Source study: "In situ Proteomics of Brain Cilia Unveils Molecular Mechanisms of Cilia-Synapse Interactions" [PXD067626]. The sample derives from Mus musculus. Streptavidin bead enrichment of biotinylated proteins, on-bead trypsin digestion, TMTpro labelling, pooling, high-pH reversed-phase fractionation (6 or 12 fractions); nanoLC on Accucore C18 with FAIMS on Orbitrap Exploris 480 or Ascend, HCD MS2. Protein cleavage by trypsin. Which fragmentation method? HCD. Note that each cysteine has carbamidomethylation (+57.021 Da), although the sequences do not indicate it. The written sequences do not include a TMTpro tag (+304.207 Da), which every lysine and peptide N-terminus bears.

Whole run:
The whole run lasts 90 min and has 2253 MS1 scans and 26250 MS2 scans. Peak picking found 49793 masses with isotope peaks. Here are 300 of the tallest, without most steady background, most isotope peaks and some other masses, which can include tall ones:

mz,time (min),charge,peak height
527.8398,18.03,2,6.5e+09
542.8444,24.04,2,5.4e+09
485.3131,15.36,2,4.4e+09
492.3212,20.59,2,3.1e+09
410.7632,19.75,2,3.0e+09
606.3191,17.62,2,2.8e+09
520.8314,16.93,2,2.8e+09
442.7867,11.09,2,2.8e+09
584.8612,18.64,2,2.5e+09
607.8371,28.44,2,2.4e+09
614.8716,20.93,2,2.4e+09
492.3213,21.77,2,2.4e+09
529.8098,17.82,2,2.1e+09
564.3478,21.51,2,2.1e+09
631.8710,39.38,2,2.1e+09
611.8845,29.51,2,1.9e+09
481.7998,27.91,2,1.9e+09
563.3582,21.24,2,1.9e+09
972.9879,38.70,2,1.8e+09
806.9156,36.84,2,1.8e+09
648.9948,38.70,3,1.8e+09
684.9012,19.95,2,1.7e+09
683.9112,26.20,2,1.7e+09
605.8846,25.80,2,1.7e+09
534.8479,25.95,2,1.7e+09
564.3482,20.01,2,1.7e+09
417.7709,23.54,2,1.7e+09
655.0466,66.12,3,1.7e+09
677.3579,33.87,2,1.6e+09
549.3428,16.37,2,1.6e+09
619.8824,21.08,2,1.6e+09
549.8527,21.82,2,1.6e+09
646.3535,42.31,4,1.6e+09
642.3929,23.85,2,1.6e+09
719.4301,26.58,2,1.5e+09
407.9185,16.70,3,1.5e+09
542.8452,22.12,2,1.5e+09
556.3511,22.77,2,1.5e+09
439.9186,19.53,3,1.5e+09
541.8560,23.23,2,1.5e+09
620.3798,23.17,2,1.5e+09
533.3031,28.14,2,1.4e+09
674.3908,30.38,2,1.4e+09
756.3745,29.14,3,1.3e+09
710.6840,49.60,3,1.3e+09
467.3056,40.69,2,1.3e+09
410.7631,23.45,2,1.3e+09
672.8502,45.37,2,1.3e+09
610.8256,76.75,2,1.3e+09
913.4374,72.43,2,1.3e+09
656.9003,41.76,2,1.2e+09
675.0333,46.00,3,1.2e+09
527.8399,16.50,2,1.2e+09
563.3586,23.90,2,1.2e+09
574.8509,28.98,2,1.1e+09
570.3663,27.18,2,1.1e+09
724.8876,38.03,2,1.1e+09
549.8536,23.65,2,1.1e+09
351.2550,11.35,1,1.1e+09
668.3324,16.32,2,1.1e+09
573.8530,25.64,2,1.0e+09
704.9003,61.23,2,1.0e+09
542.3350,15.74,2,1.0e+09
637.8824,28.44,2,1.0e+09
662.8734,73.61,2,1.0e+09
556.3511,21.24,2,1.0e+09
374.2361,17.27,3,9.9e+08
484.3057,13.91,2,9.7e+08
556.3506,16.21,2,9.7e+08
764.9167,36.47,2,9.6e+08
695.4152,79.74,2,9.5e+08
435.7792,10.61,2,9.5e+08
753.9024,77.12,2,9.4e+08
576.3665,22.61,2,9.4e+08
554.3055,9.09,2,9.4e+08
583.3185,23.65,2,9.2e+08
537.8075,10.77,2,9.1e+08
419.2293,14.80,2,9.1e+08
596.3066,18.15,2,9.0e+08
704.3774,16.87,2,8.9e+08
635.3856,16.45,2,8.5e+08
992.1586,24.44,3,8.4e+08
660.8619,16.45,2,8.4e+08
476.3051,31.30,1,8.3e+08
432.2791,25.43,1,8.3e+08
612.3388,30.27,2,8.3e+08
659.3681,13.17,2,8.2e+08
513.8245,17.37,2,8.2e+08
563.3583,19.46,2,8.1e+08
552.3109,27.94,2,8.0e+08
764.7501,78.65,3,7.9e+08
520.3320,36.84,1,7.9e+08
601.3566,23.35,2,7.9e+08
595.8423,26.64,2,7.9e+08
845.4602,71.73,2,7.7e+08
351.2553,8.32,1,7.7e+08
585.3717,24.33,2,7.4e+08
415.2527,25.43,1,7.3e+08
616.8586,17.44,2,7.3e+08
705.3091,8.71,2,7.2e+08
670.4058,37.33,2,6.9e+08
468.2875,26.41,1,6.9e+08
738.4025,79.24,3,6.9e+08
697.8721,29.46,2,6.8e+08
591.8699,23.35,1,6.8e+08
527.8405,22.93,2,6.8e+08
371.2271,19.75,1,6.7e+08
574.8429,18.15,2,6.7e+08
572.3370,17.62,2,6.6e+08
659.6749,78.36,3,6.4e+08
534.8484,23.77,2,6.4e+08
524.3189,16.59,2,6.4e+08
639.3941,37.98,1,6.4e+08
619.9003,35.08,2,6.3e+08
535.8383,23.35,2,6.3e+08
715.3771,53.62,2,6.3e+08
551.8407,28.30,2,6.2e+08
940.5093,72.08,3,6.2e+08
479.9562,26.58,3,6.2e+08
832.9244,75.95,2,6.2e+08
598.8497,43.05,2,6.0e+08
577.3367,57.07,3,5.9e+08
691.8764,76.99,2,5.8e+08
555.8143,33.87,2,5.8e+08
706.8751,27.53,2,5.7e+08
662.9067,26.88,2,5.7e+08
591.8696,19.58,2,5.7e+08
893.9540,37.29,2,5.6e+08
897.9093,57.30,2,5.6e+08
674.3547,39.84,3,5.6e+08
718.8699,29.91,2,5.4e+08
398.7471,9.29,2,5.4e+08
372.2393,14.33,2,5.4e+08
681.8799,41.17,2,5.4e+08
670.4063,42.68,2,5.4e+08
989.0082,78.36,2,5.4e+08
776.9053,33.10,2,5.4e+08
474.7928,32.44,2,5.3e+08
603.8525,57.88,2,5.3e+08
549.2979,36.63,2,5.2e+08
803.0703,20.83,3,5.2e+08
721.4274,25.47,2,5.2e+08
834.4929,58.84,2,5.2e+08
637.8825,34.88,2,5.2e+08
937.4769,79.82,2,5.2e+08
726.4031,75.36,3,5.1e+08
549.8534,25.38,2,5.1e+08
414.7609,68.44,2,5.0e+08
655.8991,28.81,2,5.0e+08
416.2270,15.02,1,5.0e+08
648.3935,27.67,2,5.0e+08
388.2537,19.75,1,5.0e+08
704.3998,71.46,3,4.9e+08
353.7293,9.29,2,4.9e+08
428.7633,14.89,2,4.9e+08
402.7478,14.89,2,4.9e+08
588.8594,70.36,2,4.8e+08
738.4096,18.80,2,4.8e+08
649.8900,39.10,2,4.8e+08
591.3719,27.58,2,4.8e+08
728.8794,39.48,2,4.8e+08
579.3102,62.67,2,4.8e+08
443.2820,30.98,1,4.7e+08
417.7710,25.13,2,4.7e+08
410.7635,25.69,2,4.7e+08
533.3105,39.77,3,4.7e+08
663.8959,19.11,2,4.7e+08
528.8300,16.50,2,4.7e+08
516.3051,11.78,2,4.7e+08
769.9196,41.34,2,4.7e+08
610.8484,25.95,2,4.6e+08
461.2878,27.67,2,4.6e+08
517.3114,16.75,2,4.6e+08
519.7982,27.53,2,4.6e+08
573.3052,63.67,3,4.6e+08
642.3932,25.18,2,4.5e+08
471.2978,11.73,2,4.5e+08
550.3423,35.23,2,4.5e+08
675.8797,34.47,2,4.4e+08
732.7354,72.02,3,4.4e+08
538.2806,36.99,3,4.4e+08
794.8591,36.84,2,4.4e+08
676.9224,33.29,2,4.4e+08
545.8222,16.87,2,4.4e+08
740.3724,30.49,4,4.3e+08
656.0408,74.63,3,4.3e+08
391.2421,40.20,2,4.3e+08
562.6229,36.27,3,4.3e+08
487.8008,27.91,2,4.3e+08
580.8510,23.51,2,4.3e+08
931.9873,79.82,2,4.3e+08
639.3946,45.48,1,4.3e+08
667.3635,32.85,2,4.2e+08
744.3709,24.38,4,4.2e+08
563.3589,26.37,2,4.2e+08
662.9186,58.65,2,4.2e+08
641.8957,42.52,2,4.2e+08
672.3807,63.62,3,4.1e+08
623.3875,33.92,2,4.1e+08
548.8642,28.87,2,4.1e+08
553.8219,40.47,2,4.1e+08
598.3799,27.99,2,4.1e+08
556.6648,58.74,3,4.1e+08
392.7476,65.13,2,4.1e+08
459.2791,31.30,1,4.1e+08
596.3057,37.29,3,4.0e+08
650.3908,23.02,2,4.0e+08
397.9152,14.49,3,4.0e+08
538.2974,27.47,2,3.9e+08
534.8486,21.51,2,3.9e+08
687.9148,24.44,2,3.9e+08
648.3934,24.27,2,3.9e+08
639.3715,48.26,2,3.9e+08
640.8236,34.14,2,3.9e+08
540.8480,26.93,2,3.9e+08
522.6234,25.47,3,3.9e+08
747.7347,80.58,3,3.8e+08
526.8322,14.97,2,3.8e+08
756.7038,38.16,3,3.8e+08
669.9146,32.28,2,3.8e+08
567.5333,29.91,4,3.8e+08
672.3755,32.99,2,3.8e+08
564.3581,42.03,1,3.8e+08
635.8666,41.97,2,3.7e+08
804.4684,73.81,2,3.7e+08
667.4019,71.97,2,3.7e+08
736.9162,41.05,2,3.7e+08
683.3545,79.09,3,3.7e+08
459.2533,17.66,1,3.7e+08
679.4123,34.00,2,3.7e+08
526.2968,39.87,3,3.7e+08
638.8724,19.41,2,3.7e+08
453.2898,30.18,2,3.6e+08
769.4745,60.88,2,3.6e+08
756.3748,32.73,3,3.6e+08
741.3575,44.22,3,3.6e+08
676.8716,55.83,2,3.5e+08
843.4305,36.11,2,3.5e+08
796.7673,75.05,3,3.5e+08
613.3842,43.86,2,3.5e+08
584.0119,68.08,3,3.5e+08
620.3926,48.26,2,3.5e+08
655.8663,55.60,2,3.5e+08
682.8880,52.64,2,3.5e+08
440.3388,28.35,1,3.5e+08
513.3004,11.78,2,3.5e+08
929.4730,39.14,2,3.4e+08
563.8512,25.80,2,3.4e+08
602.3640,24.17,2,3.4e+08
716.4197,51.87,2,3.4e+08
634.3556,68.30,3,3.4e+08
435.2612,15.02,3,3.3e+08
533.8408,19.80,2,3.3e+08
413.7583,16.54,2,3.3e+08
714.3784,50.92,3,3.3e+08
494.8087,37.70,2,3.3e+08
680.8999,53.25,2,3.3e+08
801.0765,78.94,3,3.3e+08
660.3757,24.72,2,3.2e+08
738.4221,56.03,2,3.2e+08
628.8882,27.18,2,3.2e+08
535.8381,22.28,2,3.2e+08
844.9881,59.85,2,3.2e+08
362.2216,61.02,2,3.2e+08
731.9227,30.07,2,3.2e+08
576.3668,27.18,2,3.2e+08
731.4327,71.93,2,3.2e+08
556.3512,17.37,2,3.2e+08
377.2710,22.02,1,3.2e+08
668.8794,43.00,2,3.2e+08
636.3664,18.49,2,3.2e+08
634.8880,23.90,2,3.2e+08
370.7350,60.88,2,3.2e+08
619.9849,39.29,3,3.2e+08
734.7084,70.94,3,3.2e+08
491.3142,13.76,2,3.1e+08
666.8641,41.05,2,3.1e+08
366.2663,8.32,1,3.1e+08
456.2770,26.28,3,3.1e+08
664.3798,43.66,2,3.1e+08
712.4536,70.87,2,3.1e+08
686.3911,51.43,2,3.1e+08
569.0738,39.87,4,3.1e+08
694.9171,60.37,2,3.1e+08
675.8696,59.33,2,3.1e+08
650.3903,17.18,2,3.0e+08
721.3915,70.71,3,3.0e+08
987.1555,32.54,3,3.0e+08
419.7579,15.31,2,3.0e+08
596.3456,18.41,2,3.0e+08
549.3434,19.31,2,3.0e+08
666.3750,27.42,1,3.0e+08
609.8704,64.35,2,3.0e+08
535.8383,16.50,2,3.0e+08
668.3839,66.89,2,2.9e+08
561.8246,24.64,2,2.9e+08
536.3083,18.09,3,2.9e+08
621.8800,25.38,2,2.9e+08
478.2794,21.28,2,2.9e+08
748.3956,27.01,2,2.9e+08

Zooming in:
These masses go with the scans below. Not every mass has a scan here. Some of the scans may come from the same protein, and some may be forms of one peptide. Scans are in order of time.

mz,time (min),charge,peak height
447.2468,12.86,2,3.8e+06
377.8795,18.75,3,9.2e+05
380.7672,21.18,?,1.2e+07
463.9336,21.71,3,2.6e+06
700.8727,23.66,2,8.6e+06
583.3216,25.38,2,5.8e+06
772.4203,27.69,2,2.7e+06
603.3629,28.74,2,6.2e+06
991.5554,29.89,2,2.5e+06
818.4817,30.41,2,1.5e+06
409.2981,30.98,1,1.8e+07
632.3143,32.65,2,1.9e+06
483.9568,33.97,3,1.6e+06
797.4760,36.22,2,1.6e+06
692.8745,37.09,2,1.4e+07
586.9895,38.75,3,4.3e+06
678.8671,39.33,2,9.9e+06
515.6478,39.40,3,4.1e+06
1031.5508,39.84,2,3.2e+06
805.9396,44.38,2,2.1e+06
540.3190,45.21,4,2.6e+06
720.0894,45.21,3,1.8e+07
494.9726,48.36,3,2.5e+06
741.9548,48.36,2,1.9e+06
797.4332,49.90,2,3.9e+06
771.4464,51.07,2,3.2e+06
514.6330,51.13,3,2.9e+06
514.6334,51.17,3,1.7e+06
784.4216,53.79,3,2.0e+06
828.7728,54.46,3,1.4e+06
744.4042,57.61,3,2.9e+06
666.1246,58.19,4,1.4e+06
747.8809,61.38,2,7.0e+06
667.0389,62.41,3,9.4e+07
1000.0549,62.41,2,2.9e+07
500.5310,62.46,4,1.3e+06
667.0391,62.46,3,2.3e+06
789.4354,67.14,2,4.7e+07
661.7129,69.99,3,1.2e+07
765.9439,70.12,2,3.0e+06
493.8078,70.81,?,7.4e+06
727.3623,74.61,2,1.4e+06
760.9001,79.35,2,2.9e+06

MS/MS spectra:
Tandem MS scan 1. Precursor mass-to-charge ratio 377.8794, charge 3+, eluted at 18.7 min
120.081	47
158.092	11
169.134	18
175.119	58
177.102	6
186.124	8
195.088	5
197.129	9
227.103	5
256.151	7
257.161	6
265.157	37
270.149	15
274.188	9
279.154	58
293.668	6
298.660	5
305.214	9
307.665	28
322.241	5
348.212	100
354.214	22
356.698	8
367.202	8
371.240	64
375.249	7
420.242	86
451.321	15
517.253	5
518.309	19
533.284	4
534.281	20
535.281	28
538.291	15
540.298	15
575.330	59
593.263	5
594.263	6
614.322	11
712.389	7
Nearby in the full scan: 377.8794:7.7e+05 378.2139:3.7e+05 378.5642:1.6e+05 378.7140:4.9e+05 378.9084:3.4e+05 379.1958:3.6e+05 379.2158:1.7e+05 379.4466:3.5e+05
First choice: DHGFPVR
Posterior probability: 0.99
Fragment annotation:
mz,ion
120.081,immonium F
158.092,y1-NH3
169.134,PV-CO internal
175.119,y1
186.124,y3²⁺
195.088,HG internal
197.129,PV internal
257.161,y2-NH3
270.149,b2-H2O²⁺
274.188,y2
279.154,b2²⁺
298.660,b3-H2O²⁺
305.214,tag ion
307.665,b3²⁺
354.214,y3-NH3
356.698,y6²⁺
371.240,y3
420.242,b1
518.309,y4
575.330,y5
614.322,b3
712.389,y6

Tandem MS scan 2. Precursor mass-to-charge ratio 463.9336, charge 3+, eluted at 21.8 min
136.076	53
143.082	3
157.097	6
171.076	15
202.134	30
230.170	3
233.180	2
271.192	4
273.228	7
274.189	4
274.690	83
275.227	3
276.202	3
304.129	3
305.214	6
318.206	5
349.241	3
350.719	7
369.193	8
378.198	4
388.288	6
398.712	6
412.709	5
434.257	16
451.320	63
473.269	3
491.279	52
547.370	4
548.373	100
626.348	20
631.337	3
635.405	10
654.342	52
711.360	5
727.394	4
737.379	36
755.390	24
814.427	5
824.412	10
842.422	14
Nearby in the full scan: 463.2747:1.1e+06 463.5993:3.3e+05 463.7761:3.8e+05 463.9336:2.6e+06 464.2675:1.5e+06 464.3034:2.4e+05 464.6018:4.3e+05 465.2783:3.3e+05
First choice: EGYTSPK
Posterior probability: 0.99
Fragment annotation:
mz,ion
136.076,immonium Y
274.690,y2²⁺
305.214,tag ion
318.206,y3²⁺
434.257,b1
451.320,y1
473.269,b2-H2O
491.279,b2
548.373,y2
626.348,a3
635.405,y3
654.342,b3
727.394,a4
737.379,b4-H2O
755.390,b4
814.427,a5
824.412,b5-H2O
842.422,b5

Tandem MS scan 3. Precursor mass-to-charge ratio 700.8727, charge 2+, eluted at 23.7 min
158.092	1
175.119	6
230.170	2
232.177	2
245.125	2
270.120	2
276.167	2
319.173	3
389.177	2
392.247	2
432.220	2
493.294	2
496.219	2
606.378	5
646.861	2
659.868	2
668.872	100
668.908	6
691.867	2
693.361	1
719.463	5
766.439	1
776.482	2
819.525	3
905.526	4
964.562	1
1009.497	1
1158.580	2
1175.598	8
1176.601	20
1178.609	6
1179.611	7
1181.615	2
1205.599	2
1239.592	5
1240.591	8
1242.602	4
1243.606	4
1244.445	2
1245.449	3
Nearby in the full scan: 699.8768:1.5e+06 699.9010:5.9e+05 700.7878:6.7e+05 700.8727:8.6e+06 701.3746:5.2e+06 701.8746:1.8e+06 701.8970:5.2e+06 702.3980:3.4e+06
First choice: STIIGESM(+15.99)SR
Posterior probability: 0.99
Fragment annotation:
mz,ion
158.092,y1-NH3
175.119,y1
245.125,y2-NH3
389.177,y7-H2O²⁺
392.247,b1
432.220,y4-CH4SO
493.294,b2
496.219,y4
606.378,b3
668.872,parent-CH4SO²⁺
691.867,parent-H2O²⁺
719.463,b4
776.482,b5
905.526,b6
1009.497,y9

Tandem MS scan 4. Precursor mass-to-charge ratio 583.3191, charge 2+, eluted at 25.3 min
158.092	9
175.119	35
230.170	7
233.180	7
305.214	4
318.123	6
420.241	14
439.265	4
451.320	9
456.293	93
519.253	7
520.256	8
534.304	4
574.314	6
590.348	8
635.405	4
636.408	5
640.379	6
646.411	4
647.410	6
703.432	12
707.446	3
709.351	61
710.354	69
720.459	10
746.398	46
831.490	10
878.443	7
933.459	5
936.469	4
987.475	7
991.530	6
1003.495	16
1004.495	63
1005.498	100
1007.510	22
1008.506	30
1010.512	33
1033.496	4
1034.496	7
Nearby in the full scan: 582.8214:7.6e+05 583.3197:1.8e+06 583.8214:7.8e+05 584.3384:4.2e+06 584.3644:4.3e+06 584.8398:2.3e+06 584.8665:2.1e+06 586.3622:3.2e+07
First choice: DLGIQCR
Posterior probability: 0.99
Fragment annotation:
mz,ion
158.092,y1-NH3
175.119,y1
305.214,tag ion
318.123,y2-NH3
420.241,b1
574.314,parent-H2O²⁺
590.348,b3
703.432,b4
746.398,y6
831.490,b5

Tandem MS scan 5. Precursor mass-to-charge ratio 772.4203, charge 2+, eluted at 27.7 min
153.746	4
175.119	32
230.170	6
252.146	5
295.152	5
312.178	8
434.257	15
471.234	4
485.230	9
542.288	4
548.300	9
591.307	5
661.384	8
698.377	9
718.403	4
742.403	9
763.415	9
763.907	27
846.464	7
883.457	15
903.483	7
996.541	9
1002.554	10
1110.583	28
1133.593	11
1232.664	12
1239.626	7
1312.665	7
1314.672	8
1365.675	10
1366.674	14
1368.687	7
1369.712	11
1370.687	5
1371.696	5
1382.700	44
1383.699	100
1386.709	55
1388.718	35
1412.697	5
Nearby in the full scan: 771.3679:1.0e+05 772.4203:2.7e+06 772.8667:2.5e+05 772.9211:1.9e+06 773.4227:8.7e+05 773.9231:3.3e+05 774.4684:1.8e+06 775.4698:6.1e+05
First choice: ENLGQGVMVHR
Posterior probability: 0.99
Fragment annotation:
mz,ion
175.119,y1
295.152,y2-NH3
312.178,y2
434.257,b1
542.288,y4
548.300,b2
661.384,b3
698.377,y6
718.403,b4
763.415,parent-H2O²⁺
763.907,parent-NH3²⁺
846.464,b5
883.457,y8
903.483,b6
996.541,y9
1002.554,b7
1110.583,y10
1133.593,b8
1232.664,b9
1369.712,b10

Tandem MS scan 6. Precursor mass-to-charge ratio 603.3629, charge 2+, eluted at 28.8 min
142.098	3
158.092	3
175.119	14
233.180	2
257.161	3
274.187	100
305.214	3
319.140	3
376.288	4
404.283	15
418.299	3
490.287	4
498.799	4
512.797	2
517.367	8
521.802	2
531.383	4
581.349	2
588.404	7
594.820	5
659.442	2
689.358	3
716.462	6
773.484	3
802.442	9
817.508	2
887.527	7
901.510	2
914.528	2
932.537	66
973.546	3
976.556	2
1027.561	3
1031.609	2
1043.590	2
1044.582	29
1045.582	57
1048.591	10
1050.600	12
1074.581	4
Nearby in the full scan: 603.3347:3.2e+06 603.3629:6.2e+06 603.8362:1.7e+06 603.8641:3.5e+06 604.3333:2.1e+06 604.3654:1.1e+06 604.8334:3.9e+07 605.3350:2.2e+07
First choice: VLAQTDVR
Posterior probability: 0.99
Fragment annotation:
mz,ion
158.092,y1-NH3
175.119,y1
257.161,y2-NH3
274.187,y2
305.214,tag ion
376.288,a1
404.283,b1
517.367,b2
588.404,b3
689.358,y6
716.462,b4
802.442,y7
817.508,b5
914.528,b6-H2O
932.537,b6
1031.609,b7

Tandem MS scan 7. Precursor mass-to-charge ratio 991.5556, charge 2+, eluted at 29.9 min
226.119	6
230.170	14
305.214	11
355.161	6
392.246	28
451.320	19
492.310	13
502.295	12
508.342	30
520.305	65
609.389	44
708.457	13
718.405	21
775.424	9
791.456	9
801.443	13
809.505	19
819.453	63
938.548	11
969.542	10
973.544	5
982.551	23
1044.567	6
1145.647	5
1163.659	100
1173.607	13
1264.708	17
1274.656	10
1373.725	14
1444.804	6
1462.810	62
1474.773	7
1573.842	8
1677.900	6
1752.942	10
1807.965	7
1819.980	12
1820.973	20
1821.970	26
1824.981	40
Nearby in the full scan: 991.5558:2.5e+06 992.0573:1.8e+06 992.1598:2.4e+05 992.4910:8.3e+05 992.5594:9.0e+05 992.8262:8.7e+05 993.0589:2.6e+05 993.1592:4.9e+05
First choice: SQPTTPQETVTGK
Posterior probability: 0.99
Fragment annotation:
mz,ion
226.119,QP internal
305.214,tag ion
355.161,PQE internal
392.246,b1
451.320,y1
492.310,a2
502.295,b2-H2O
508.342,y2
520.305,b2
609.389,y3
708.457,y4
718.405,b4
791.456,a5
801.443,b5-H2O
809.505,y5
819.453,b5
938.548,y6
982.551,parent-H2O²⁺
1044.567,b7
1145.647,y8-H2O
1163.659,y8
1173.607,b8
1264.708,y9
1274.656,b9
1373.725,b10
1444.804,y11-H2O
1462.810,y11
1474.773,b11
1573.842,y12-NH3

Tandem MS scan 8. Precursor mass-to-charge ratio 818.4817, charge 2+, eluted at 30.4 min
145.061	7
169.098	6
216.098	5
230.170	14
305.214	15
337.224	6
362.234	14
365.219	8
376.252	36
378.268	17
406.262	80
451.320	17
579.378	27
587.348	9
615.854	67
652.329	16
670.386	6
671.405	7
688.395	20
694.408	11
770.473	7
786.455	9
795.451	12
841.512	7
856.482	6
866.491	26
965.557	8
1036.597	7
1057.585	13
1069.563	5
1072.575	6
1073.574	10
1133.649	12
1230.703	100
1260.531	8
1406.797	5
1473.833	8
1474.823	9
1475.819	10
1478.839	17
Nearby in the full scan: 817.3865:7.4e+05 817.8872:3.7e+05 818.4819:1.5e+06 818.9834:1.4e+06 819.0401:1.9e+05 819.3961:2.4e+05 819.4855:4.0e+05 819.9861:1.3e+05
First choice: TPPAVATDQK
Posterior probability: 0.99
Fragment annotation:
mz,ion
169.098,PA internal
305.214,tag ion
365.219,PPAV internal
378.268,a1
406.262,b1
451.320,y1
579.378,y2
615.854,y9²⁺
671.405,b4
694.408,y3
770.473,b5
795.451,y4
841.512,b6
866.491,y5
965.557,y6
1036.597,y7
1057.585,b8
1133.649,y8
1230.703,y9

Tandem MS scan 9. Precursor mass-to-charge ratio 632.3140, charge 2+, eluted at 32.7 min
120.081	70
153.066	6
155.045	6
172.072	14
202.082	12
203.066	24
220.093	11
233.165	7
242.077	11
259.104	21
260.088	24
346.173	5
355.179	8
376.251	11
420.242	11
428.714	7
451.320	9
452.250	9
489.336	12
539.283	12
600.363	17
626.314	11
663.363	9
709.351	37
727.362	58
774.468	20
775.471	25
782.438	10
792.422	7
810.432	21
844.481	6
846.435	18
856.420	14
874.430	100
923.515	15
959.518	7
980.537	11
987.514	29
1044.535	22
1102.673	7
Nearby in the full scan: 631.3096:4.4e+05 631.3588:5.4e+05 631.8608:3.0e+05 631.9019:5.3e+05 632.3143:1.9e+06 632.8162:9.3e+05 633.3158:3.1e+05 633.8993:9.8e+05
First choice: M(+15.99)SSTFIGNS
Posterior probability: 0.99
Fragment annotation:
mz,ion
120.081,immonium F
172.072,GN internal
202.082,y2-H2O
203.066,y2-NH3
220.093,y2
259.104,y3-H2O
260.088,y3-NH3
452.250,b1
539.283,b2
626.314,b3
663.363,b4-CH4SO
709.351,b4-H2O
727.362,b4
810.432,b5-CH4SO
846.435,a5
856.420,b5-H2O
874.430,b5
923.515,b6-CH4SO
959.518,a6
980.537,b7-CH4SO
987.514,b6
1044.535,b7

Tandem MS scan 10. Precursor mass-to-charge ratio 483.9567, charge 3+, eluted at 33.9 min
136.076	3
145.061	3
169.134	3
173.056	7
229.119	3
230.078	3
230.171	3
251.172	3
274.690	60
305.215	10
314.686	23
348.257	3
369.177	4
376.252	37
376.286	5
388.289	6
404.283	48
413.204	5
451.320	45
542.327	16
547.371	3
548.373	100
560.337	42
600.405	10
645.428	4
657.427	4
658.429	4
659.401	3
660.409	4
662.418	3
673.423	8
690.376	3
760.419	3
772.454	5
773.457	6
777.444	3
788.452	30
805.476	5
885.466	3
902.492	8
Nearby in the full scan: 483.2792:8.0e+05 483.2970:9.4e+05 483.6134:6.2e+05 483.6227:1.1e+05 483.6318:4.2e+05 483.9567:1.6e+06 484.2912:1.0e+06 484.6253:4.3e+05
First choice: APSIDNPK
Posterior probability: 0.99
Fragment annotation:
mz,ion
229.119,ID internal
230.078,DN internal
274.690,y2²⁺
305.215,tag ion
348.257,a1
376.252,b1
413.204,PSID internal
451.320,y1
542.327,b3-H2O
548.373,y2
560.337,b3
645.428,a4
662.418,y3
673.423,b4
760.419,y4-NH3
777.444,y4
788.452,b5
885.466,b6-NH3
902.492,b6

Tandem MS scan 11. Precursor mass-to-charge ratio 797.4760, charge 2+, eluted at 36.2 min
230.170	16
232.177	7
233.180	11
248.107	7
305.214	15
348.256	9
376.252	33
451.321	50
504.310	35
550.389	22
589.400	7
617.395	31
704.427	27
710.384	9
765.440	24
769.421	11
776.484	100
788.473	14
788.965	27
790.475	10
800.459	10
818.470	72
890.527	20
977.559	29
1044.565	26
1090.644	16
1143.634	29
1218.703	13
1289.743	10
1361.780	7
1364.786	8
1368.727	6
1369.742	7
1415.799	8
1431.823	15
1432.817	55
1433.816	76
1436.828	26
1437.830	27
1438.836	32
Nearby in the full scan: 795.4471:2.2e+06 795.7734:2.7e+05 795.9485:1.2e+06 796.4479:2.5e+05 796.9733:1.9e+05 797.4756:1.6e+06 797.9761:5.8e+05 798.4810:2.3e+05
First choice: AQLSNPEVK
Posterior probability: 0.99
Fragment annotation:
mz,ion
305.214,tag ion
348.256,a1
376.252,b1
451.321,y1
504.310,b2
550.389,y2
589.400,a3
617.395,b3
704.427,b4
776.484,y4
788.473,parent-H2O²⁺
788.965,parent-NH3²⁺
790.475,a5
800.459,b5-H2O
818.470,b5
890.527,y5
977.559,y6
1044.565,b7
1090.644,y7
1143.634,b8
1218.703,y8

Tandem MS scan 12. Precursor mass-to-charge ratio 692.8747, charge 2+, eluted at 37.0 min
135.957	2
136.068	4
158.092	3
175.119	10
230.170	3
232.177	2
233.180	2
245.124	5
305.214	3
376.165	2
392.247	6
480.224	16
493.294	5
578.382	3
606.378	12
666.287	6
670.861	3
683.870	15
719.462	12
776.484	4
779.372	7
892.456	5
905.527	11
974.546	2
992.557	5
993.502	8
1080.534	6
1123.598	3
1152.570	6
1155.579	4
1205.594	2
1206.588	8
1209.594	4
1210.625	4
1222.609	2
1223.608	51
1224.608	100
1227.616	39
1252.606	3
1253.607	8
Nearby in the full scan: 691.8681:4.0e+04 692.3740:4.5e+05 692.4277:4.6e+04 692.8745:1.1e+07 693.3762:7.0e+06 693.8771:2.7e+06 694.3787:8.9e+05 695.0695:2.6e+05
Against scan 3, this peptide measures about 16.00 Da lighter. The peaks in common include that scan's b1, b2, b3, b4, b5, b6 and y1. Shifted by that mass: that scan's y4 to 480.224, y9 to 993.502.
First choice: STIIGESMSR
Posterior probability: 0.99
Fragment annotation:
mz,ion
158.092,y1-NH3
175.119,y1
245.124,y2-NH3
305.214,tag ion
376.165,y3-NH3
392.247,b1
480.224,y4
493.294,b2
578.382,a3
606.378,b3
666.287,y6
683.870,parent-H2O²⁺
719.462,b4
776.484,b5
779.372,y7
892.456,y8
905.527,b6
974.546,b7-H2O
992.557,b7
993.502,y9
1123.598,b8
1210.625,b9

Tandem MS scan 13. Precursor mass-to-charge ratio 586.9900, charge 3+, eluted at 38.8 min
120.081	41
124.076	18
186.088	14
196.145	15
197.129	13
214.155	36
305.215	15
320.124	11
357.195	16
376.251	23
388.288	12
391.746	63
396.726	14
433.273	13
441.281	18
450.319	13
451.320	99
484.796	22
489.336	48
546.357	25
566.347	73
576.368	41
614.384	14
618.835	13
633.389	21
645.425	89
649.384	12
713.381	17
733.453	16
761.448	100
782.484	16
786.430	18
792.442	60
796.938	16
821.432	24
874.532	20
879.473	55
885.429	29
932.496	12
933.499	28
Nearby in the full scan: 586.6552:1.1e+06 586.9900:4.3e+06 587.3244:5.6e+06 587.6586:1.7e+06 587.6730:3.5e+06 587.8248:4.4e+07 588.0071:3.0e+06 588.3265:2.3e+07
First choice: AISGQLGDM(+15.99)DK
Posterior probability: 0.99
Fragment annotation:
mz,ion
186.088,GQ internal
305.215,tag ion
357.195,y3²⁺
376.251,b1
451.320,y1
489.336,b2
566.347,y2
576.368,b3
633.389,b4
649.384,y3-CH4SO
713.381,y3
733.453,a5
761.448,b5
821.432,y5-CH4SO
874.532,b6
885.429,y5

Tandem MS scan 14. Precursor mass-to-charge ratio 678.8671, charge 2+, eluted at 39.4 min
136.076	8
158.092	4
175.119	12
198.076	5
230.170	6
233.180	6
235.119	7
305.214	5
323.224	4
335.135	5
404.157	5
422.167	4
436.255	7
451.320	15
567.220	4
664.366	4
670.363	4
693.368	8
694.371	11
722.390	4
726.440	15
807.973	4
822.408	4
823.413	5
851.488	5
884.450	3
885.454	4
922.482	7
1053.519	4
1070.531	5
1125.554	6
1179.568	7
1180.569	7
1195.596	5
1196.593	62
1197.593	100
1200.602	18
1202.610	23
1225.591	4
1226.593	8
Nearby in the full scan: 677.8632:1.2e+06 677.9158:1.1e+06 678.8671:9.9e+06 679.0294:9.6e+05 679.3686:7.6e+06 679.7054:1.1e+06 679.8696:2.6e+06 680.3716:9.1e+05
First choice: MVEGYQGLR
Posterior probability: 0.90
Fragment annotation:
mz,ion
136.076,immonium Y
158.092,y1-NH3
175.119,y1
305.214,tag ion
436.255,b1
664.366,b3
693.368,y6
822.408,y7
884.450,b5

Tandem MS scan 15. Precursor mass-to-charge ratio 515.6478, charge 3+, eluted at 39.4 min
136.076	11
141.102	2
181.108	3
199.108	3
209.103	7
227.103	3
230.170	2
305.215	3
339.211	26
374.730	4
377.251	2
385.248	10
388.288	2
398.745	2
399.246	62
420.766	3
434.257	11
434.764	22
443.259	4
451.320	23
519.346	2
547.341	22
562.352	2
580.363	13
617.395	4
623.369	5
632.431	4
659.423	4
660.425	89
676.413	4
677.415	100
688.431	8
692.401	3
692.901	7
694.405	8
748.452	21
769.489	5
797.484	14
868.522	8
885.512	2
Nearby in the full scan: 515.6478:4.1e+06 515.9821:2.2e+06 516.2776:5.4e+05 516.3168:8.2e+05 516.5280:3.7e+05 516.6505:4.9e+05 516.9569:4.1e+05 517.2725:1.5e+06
First choice: EILHAPEK
Posterior probability: 0.99
Fragment annotation:
mz,ion
181.108,HA-CO internal
199.108,PE-CO internal
209.103,HA internal
227.103,PE internal
305.215,tag ion
339.211,y3²⁺
374.730,y4²⁺
399.246,b4²⁺
434.257,b1
434.764,b5²⁺
443.259,y5²⁺
451.320,y1
519.346,a2
547.341,b2
562.352,y2-H2O
580.363,y2
632.431,a3
660.425,b3
677.415,y3
748.452,y4
769.489,a4
797.484,b4
868.522,b5
885.512,y5

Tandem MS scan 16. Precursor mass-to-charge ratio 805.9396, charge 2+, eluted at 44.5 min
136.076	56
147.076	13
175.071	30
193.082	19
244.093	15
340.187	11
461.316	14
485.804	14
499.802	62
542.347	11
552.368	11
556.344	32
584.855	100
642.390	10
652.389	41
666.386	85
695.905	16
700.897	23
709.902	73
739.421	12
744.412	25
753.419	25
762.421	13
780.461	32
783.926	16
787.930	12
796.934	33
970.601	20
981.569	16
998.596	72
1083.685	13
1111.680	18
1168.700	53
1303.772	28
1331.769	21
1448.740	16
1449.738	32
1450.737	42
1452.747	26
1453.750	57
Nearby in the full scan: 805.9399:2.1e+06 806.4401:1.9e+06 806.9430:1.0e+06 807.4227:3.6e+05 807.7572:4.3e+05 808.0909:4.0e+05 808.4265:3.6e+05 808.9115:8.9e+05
First choice: RPTPLEIGYSSS
Posterior probability: 0.99
Fragment annotation:
mz,ion
136.076,immonium Y
175.071,y2-H2O
193.082,y2
340.187,PLE internal
461.316,b1
499.802,b6²⁺
556.344,b7²⁺
584.855,b8²⁺
642.390,b3-NH3
666.386,b9²⁺
700.897,b10-H2O²⁺
709.902,b10²⁺
744.412,b11-H2O²⁺
753.419,b11²⁺
796.934,parent-H2O²⁺
970.601,a6
981.569,b6-NH3
998.596,b6
1083.685,a7
1111.680,b7
1168.700,b8
1303.772,a9
1331.769,b9

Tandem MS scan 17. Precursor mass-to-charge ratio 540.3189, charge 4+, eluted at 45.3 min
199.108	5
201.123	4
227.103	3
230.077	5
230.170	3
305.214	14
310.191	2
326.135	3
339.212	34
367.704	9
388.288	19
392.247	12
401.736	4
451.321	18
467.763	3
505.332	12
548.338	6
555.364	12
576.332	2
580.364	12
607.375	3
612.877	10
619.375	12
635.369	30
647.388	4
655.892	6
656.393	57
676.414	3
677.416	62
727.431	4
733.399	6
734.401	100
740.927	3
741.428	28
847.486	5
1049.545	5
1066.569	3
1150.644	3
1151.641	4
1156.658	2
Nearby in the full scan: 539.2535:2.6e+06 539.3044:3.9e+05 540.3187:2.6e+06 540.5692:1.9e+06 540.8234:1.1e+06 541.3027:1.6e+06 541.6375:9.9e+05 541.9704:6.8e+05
First choice: SLNDISDKPEK
Posterior probability: 0.99
Fragment annotation:
mz,ion
199.108,PE-CO internal
201.123,IS internal
227.103,PE internal
230.077,ND internal
305.214,tag ion
339.212,y3²⁺
392.247,b1
451.321,y1
505.332,b2
548.338,DK internal
555.364,y4²⁺
580.364,y2
612.877,y5²⁺
619.375,b3
635.369,SDK internal
647.388,y6-H2O²⁺
656.393,y6²⁺
677.416,y3
734.401,b4
741.428,b8²⁺
847.486,b5
1049.545,b7

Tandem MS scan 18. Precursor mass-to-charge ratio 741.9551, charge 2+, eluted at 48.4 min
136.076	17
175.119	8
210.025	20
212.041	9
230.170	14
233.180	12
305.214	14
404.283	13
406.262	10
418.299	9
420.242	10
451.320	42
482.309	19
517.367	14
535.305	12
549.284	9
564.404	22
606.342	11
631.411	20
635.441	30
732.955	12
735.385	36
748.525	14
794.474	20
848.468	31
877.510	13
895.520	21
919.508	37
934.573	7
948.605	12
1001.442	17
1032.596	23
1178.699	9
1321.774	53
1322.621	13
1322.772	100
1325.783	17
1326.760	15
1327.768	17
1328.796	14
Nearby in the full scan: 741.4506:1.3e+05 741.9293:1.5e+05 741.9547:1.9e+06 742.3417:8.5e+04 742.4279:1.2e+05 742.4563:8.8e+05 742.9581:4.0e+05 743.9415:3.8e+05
First choice: TEAEIALK
Posterior probability: 0.99
Fragment annotation:
mz,ion
305.214,tag ion
406.262,b1
451.320,y1
535.305,b2
564.404,y2
606.342,b3
635.441,y3
732.955,parent-H2O²⁺
735.385,b4
748.525,y4
848.468,b5
919.508,b6
948.605,y6
1032.596,b7

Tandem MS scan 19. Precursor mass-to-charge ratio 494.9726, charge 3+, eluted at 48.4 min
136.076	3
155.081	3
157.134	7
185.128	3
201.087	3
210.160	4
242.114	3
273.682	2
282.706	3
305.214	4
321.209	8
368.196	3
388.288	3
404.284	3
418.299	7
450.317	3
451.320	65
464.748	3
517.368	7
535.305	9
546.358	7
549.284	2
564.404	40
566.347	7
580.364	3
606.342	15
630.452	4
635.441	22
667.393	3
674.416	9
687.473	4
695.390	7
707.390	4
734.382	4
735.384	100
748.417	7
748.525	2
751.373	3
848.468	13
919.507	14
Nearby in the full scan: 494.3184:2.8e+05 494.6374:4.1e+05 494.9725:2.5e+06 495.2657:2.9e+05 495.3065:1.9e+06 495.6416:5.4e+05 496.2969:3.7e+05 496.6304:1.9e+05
Same neutral mass as scan 18, in a different charge state and at about the same time. Shared peaks include that scan's b3, b4, b5, b6, y1, y2, y3 and y4.
First choice: TEAEIALK
Posterior probability: 0.99
Fragment annotation:
mz,ion
157.134,IA-CO internal
185.128,IA internal
201.087,EA internal
282.706,y2²⁺
305.214,tag ion
451.320,y1
535.305,b2
564.404,y2
606.342,b3
635.441,y3
707.390,a4
735.384,b4
748.525,y4
848.468,b5
919.507,b6

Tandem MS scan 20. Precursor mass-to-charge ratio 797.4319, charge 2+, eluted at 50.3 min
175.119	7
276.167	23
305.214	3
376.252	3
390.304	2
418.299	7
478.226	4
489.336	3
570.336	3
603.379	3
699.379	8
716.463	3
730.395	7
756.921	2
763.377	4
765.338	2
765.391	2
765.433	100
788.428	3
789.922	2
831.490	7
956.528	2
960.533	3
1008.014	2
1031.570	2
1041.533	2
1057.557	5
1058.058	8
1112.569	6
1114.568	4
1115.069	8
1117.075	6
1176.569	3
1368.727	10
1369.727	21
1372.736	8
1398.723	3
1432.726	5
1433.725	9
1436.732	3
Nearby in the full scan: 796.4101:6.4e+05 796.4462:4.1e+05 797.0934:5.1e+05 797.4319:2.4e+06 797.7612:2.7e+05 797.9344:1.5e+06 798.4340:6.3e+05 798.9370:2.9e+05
First choice: LANIDEAM(+15.99)LQR
Posterior probability: 0.90
Fragment annotation:
mz,ion
175.119,y1
305.214,tag ion
390.304,a1
418.299,b1
489.336,b2
570.336,y5-CH4SO
603.379,b3
699.379,y6-CH4SO
716.463,b4
763.377,y6
765.433,parent-CH4SO²⁺
788.428,parent-H2O²⁺
831.490,b5
960.533,b6
1031.570,b7
1041.533,y9-CH4SO
1112.569,y10-CH4SO
1176.569,y10

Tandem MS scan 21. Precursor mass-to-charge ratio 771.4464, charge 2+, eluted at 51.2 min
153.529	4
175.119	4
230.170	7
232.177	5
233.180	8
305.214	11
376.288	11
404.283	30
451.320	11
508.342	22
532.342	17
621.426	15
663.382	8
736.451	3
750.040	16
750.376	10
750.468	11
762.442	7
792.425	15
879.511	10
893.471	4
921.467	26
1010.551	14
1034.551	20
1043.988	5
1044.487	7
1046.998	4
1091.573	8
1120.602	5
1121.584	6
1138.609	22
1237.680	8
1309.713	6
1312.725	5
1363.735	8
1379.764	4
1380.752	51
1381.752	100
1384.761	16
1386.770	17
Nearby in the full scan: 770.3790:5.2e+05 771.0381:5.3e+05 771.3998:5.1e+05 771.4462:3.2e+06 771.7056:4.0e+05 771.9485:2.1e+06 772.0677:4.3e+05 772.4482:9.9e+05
First choice: VQMEELGK
Posterior probability: 0.99
Fragment annotation:
mz,ion
305.214,tag ion
376.288,a1
404.283,b1
451.320,y1
508.342,y2
532.342,b2
621.426,y3
663.382,b3
750.468,y4
762.442,parent-H2O²⁺
792.425,b4
879.511,y5
893.471,a5
921.467,b5
1010.551,y6
1034.551,b6
1091.573,b7
1120.602,y7-H2O
1121.584,y7-NH3
1138.609,y7

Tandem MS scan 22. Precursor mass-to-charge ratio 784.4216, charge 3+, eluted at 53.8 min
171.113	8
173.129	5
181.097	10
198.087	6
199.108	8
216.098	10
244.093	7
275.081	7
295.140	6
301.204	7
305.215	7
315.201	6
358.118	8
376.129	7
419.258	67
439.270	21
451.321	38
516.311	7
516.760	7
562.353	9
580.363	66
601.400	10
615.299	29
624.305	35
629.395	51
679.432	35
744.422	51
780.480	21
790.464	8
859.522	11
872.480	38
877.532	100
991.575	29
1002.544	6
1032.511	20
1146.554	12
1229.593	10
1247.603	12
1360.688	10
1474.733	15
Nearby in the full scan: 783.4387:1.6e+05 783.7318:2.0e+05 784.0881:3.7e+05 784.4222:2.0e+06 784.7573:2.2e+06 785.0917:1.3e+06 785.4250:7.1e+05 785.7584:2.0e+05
First choice: NPIDQCNTLNPTVEK
Posterior probability: 0.99
Fragment annotation:
mz,ion
171.113,PT-CO internal
181.097,PT-H2O internal
198.087,NT-H2O internal
199.108,PT internal
216.098,NT internal
244.093,DQ internal
275.081,CN internal
305.215,tag ion
358.118,CNT-H2O internal
376.129,CNT internal
419.258,b1
439.270,y5²⁺
451.321,y1
516.311,b2
562.353,y2-H2O
580.363,y2
601.400,a3
629.395,b3
679.432,y3
744.422,b4
780.480,y4
859.522,y5-H2O
872.480,b5
877.532,y5
991.575,y6
1032.511,b6
1146.554,b7
1229.593,b8-H2O
1247.603,b8
1360.688,b9
1474.733,b10

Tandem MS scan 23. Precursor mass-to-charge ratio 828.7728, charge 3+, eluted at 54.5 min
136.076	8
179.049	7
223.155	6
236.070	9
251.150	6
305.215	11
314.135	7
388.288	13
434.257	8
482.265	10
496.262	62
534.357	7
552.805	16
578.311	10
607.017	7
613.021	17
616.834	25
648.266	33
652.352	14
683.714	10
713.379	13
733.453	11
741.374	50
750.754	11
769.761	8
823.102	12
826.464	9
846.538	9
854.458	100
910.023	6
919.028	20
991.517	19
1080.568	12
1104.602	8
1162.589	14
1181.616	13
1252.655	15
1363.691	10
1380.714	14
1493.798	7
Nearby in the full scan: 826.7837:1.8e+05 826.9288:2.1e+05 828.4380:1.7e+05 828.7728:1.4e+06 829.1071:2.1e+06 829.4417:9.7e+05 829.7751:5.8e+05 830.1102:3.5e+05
First choice: ESGYLHIQATKPDTVGC
Posterior probability: 0.99
Fragment annotation:
mz,ion
136.076,immonium Y
179.049,y1
223.155,LH-CO internal
236.070,y2
251.150,LH internal
305.215,tag ion
314.135,PDT internal
434.257,b1
496.262,b6²⁺
534.357,TK internal
552.805,b7²⁺
578.311,b3
616.834,b8²⁺
648.266,y6
652.352,b9²⁺
713.379,a4
733.453,QATK internal
741.374,b4
823.102,parent-NH3³⁺
826.464,a5
854.458,b5
910.023,b11-H2O²⁺
919.028,b11²⁺
991.517,b6
1080.568,y7
1104.602,b7
1181.616,y8
1252.655,y9
1363.691,y10-NH3
1380.714,y10
1493.798,y11

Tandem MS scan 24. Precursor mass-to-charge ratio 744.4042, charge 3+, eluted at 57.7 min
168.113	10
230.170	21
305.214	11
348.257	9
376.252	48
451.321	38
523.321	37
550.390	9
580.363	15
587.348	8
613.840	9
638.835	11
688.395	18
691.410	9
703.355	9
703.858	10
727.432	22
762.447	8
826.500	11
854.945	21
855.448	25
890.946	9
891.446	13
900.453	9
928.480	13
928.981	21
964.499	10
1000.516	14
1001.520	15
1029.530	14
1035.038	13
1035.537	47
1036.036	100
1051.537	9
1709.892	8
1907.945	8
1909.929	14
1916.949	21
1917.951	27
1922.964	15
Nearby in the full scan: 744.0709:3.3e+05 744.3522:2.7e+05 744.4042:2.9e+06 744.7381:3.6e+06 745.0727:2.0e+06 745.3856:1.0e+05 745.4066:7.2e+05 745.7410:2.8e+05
First choice: AFPAANERDEVFEK
Posterior probability: 0.99
Fragment annotation:
mz,ion
305.214,tag ion
348.257,a1
376.252,b1
451.321,y1
523.321,b2
580.363,y2
613.840,y7²⁺
638.835,b9²⁺
691.410,b4
703.355,b10²⁺
703.858,b10²⁺ M+1
727.432,y3
762.447,b5
826.500,y4
854.945,y12²⁺
855.448,y12²⁺ M+1
890.946,b13²⁺
891.446,b13²⁺ M+1
928.480,y13²⁺
928.981,y13²⁺ M+1

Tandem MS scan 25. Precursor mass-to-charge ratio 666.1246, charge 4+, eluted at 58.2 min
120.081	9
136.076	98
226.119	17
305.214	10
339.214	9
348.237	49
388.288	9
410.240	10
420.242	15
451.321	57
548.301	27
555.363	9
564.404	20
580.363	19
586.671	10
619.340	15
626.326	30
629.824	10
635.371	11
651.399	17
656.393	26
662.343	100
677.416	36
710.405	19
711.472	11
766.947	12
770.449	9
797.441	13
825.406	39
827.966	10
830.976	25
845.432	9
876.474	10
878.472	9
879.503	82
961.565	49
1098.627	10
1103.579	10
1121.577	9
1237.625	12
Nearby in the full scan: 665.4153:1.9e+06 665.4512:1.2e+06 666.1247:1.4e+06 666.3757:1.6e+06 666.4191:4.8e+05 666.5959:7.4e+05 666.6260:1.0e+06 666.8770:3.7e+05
Compared with scan 17, the neutral mass is about 503.22 Da heavier. Recurring here: that scan's y1, y2, y3, y3²⁺, y4²⁺ and y6²⁺. Moved by the same mass: scan 17's b4 to 1237.625 (b9 here).
First choice: NLTSSSLN(+0.98)DISDKPEK
Posterior probability: 0.50
Other possibilities: N(+0.98)LTSSSLNDISDKPEK (prob. 0.50)
The fragments leave the site open.
Fragment annotation, taking the likeliest candidate:
mz,ion
305.214,tag ion
339.214,y3²⁺
451.321,y1
555.363,y4²⁺
580.363,y2
635.371,SDK internal
656.393,y6²⁺
677.416,y3
770.449,y8²⁺
827.966,y9²⁺
876.474,b6-H2O
1237.625,b9

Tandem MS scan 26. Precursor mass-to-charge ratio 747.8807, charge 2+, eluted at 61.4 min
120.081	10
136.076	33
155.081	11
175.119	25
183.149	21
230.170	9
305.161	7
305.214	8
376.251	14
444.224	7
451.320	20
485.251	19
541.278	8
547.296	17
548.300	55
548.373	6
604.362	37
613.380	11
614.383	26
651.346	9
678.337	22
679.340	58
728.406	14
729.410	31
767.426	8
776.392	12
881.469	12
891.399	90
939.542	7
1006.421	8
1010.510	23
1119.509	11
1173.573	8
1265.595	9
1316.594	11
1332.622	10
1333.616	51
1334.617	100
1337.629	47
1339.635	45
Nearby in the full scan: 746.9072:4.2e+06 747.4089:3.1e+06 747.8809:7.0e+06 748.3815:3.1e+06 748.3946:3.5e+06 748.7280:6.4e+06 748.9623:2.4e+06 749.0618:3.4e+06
First choice: none found

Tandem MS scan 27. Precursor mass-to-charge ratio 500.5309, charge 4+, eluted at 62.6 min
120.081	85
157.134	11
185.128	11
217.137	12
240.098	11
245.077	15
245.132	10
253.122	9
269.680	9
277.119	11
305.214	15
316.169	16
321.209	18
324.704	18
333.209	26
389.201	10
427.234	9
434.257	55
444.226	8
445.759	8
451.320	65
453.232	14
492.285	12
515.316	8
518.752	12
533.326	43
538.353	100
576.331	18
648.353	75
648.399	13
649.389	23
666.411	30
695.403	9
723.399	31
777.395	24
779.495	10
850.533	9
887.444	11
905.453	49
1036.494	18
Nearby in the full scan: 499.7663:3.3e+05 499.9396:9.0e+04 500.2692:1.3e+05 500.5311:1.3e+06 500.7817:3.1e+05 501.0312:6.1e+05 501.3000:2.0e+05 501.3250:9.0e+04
First choice: EVDEQMLAIQSK
Posterior probability: 0.99
Fragment annotation:
mz,ion
157.134,LA-CO internal
185.128,LA internal
217.137,ML-CO internal
245.077,DE internal
245.132,ML internal
269.680,y2²⁺
305.214,tag ion
316.169,MLA internal
324.704,y3-H2O²⁺
434.257,b1
444.226,QMLA internal
451.320,y1
515.316,b2-H2O
533.326,b2
538.353,y2
648.353,b3
648.399,y3-H2O
649.389,y3-NH3
666.411,y3
777.395,b4
779.495,y4
850.533,y5
887.444,b5-H2O
905.453,b5
1036.494,b6

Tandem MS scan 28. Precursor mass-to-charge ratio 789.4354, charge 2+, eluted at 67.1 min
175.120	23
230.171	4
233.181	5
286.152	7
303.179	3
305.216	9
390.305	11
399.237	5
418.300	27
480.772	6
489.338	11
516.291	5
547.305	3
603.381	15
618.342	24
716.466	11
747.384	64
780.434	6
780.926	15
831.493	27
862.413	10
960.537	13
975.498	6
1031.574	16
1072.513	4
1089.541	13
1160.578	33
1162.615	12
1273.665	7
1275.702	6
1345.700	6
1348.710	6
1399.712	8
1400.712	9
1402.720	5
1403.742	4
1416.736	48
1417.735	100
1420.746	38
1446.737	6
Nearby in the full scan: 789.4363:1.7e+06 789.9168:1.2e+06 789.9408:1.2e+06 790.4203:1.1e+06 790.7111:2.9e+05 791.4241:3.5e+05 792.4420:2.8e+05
Compared with scan 20, this peptide measures about 15.99 Da lighter. Shared peaks include scan 20's b1, b2, b3, b4, b5, b6, b7 and y1. Shifted by that mass: that scan's y6 to 747.384, y10 to 1160.578.
First choice: LANIDEAMLQR
Posterior probability: 0.99
Fragment annotation:
mz,ion
175.120,y1
286.152,y2-NH3
303.179,y2
305.216,tag ion
390.305,a1
399.237,y3-NH3
418.300,b1
489.338,b2
547.305,y4
603.381,b3
618.342,y5
716.466,b4
747.384,y6
780.434,parent-H2O²⁺
780.926,parent-NH3²⁺
831.493,b5
862.413,y7
960.537,b6
975.498,y8
1031.574,b7
1072.513,y9-NH3
1089.541,y9
1160.578,y10
1162.615,b8
1275.702,b9

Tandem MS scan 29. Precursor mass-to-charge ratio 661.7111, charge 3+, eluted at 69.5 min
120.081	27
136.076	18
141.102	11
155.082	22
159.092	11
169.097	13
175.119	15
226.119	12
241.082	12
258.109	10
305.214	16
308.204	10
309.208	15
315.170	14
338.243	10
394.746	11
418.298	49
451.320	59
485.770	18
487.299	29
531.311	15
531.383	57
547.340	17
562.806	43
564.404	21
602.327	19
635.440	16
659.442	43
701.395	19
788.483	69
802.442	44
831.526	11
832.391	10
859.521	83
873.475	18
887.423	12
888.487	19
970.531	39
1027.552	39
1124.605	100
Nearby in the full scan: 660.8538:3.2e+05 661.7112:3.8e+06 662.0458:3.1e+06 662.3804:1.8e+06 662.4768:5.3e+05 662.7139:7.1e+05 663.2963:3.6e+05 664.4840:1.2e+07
First choice: LLQEAPGPATVDALQR
Posterior probability: 0.99
Fragment annotation:
mz,ion
141.102,AP-CO internal
155.082,PG internal
169.097,AP internal
175.119,y1
226.119,APG internal
258.109,QE internal
305.214,tag ion
418.298,b1
485.770,y9²⁺
487.299,y4
531.383,b2
562.806,y11²⁺
602.327,y5
659.442,b3
701.395,y6
788.483,b4
802.442,y7
831.526,a5
859.521,b5
873.475,y8
970.531,y9
1027.552,y10
1124.605,y11

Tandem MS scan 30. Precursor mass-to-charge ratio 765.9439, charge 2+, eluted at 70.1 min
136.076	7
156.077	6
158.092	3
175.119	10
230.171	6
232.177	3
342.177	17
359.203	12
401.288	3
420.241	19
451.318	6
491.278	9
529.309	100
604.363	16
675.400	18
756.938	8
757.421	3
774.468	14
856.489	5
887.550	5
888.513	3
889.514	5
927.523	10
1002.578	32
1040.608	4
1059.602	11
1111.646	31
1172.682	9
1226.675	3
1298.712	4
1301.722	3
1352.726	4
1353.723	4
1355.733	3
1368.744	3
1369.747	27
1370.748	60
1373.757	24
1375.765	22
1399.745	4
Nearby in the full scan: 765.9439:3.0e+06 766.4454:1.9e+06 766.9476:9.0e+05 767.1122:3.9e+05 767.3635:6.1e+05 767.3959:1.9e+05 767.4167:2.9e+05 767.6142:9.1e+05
First choice: DAIAVLDGIPSR
Posterior probability: 0.99
Fragment annotation:
mz,ion
158.092,y1-NH3
175.119,y1
342.177,y3-NH3
359.203,y3
420.241,b1
491.278,b2
529.309,y5
604.363,b3
675.400,b4
756.938,parent-H2O²⁺
757.421,y7
774.468,b5
856.489,y8
887.550,b6
927.523,y9
1002.578,b7
1040.608,y10
1059.602,b8
1111.646,y11
1172.682,b9

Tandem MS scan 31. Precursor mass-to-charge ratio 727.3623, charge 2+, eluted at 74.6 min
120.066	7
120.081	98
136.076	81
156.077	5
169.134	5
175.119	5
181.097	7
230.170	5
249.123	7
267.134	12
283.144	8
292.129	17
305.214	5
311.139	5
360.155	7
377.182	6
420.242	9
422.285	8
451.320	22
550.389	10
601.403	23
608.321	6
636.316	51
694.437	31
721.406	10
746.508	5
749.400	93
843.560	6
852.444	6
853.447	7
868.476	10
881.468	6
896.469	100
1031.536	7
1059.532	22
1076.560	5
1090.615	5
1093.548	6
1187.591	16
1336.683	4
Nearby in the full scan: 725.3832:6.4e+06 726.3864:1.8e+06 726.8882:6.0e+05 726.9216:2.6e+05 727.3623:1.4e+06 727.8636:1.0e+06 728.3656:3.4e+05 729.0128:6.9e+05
First choice: DSEIFYQFT
Posterior probability: 0.99
Fragment annotation:
mz,ion
120.066,y1
120.081,immonium F
136.076,immonium Y
249.123,y2-H2O
267.134,y2
283.144,FY-CO internal
292.129,YQ internal
305.214,tag ion
311.139,FY internal
377.182,y3-H2O
420.242,b1
608.321,a3
636.316,b3
721.406,a4
749.400,b4
868.476,a5
896.469,b5
1031.536,a6
1059.532,b6
1187.591,b7

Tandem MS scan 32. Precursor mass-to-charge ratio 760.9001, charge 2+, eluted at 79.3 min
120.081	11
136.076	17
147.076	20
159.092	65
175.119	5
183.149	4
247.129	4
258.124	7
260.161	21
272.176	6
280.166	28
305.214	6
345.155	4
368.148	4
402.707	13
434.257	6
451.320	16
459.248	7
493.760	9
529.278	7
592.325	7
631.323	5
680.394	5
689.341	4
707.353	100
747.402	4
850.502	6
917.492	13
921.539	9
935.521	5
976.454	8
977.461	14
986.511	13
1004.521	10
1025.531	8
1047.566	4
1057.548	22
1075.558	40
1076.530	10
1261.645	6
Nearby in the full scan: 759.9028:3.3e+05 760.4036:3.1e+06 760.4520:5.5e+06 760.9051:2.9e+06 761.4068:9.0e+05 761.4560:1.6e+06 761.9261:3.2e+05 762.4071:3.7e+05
First choice: ESADPLSAWLQ
Posterior probability: 0.99
Fragment annotation:
mz,ion
147.076,y1
159.092,immonium W
258.124,AW internal
260.161,y2
305.214,tag ion
345.155,SAW internal
434.257,b1
592.325,b3
689.341,b4-H2O
707.353,b4
917.492,b6
986.511,b7-H2O
1004.521,b7
1047.566,a8
1057.548,b8-H2O
1075.558,b8
1261.645,b9

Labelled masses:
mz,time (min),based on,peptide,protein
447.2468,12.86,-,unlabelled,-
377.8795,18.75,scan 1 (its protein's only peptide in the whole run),DHGFPVR,Suox (rests on one peptide)
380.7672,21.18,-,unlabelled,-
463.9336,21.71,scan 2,EGYTSPK,Prep
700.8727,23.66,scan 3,STIIGESM(+15.99)SR,Rars1
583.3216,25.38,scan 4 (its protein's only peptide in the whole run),DLGIQCR,Elp3 (rests on one peptide)
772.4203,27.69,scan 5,ENLGQGVMVHR,Ephx1
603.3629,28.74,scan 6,VLAQTDVR,Plec
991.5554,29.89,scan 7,SQPTTPQETVTGK,Pclo
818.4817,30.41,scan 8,TPPAVATDQK,Pclo
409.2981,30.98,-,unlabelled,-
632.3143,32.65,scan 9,M(+15.99)SSTFIGNS,Tubb3
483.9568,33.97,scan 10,APSIDNPK,Plxna1
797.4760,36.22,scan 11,AQLSNPEVK,Plxna1
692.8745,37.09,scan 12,STIIGESMSR,Rars1
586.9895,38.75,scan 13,AISGQLGDM(+15.99)DK,Pclo
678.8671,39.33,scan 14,MVEGYQGLR,Plec
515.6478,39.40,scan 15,EILHAPEK,Ephx1
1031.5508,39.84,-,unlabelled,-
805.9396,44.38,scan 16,RPTPLEIGYSSS,Pclo
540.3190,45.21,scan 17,SLNDISDKPEK,Slc4a4
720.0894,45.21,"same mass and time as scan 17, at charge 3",SLNDISDKPEK,Slc4a4
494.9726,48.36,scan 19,TEAEIALK,Plec
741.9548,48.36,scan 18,TEAEIALK,Plec
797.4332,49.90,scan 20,LANIDEAM(+15.99)LQR,Rars1
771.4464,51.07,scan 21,VQMEELGK,Plec
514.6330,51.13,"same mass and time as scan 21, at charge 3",VQMEELGK,Plec
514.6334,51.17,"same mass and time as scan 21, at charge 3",VQMEELGK,Plec
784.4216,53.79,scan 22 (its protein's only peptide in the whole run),NPIDQCNTLNPTVEK,Cnih1 (rests on one peptide)
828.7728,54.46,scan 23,ESGYLHIQATKPDTVGC,Ephx1
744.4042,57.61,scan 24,AFPAANERDEVFEK,Pclo
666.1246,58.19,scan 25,NLTSSSLN(+0.98)DISDKPEK (site uncertain),Slc4a4
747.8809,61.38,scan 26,unlabelled,-
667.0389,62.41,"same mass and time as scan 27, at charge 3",EVDEQMLAIQSK,Tubb3
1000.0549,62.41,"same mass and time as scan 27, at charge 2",EVDEQMLAIQSK,Tubb3
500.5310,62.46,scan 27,EVDEQMLAIQSK,Tubb3
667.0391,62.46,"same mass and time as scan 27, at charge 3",EVDEQMLAIQSK,Tubb3
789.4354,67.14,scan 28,LANIDEAMLQR,Rars1
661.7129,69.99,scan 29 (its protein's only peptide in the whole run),LLQEAPGPATVDALQR,Ap5z1 (rests on one peptide)
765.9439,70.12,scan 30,DAIAVLDGIPSR,Anapc7
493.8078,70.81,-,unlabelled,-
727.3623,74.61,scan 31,DSEIFYQFT,Prep
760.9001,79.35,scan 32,ESADPLSAWLQ,Plec

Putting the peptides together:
- Scans 2 and 31: 2 peptides of Prolyl endopeptidase (Prep, Q9QUR6). These scans cover residues 391-399 and 540-546 of its 710 residues.
- Scans 3, 12, 20 and 28: 2 peptides of Arginine--tRNA ligase, cytoplasmic (Rars1, Q9D0I9). These scans cover residues 214-223 and 547-557 of its 660 residues.
- Scans 5, 15 and 23: 3 peptides of Epoxide hydrolase 1 (Ephx1, Q9D379). These scans cover residues 296-312, 376-386 and 404-411 of its 455 residues.
- Scans 6, 14, 18, 19, 21 and 32: 5 peptides of Plectin (Plec, Q9QXS1). These scans cover residues 319-327, 1336-1343, 1359-1369, 1995-2002 and 2380-2387 of its 4691 residues.
- Scans 7, 8, 13, 16 and 24: 5 peptides of Protein piccolo (Pclo, Q9QYX7). These scans cover residues 856-868, 1052-1062, 1120-1129, 1865-1878 and 3521-3532 of its 5068 residues.
- Scans 9 and 27: 2 peptides of Tubulin beta-3 chain (Tubb3, Q9ERD7). These scans cover residues 325-336 and 363-371 of its 450 residues.
- Scans 10 and 11: 2 peptides of Plexin-A1 (Plxna1, P70206). These scans cover residues 1031-1039 and 1104-1111 of its 1894 residues.
- Scans 17 and 25: 2 peptides of Electrogenic sodium bicarbonate cotransporter 1 (Slc4a4, O88343). These scans cover residues 252-267 of its 1079 residues.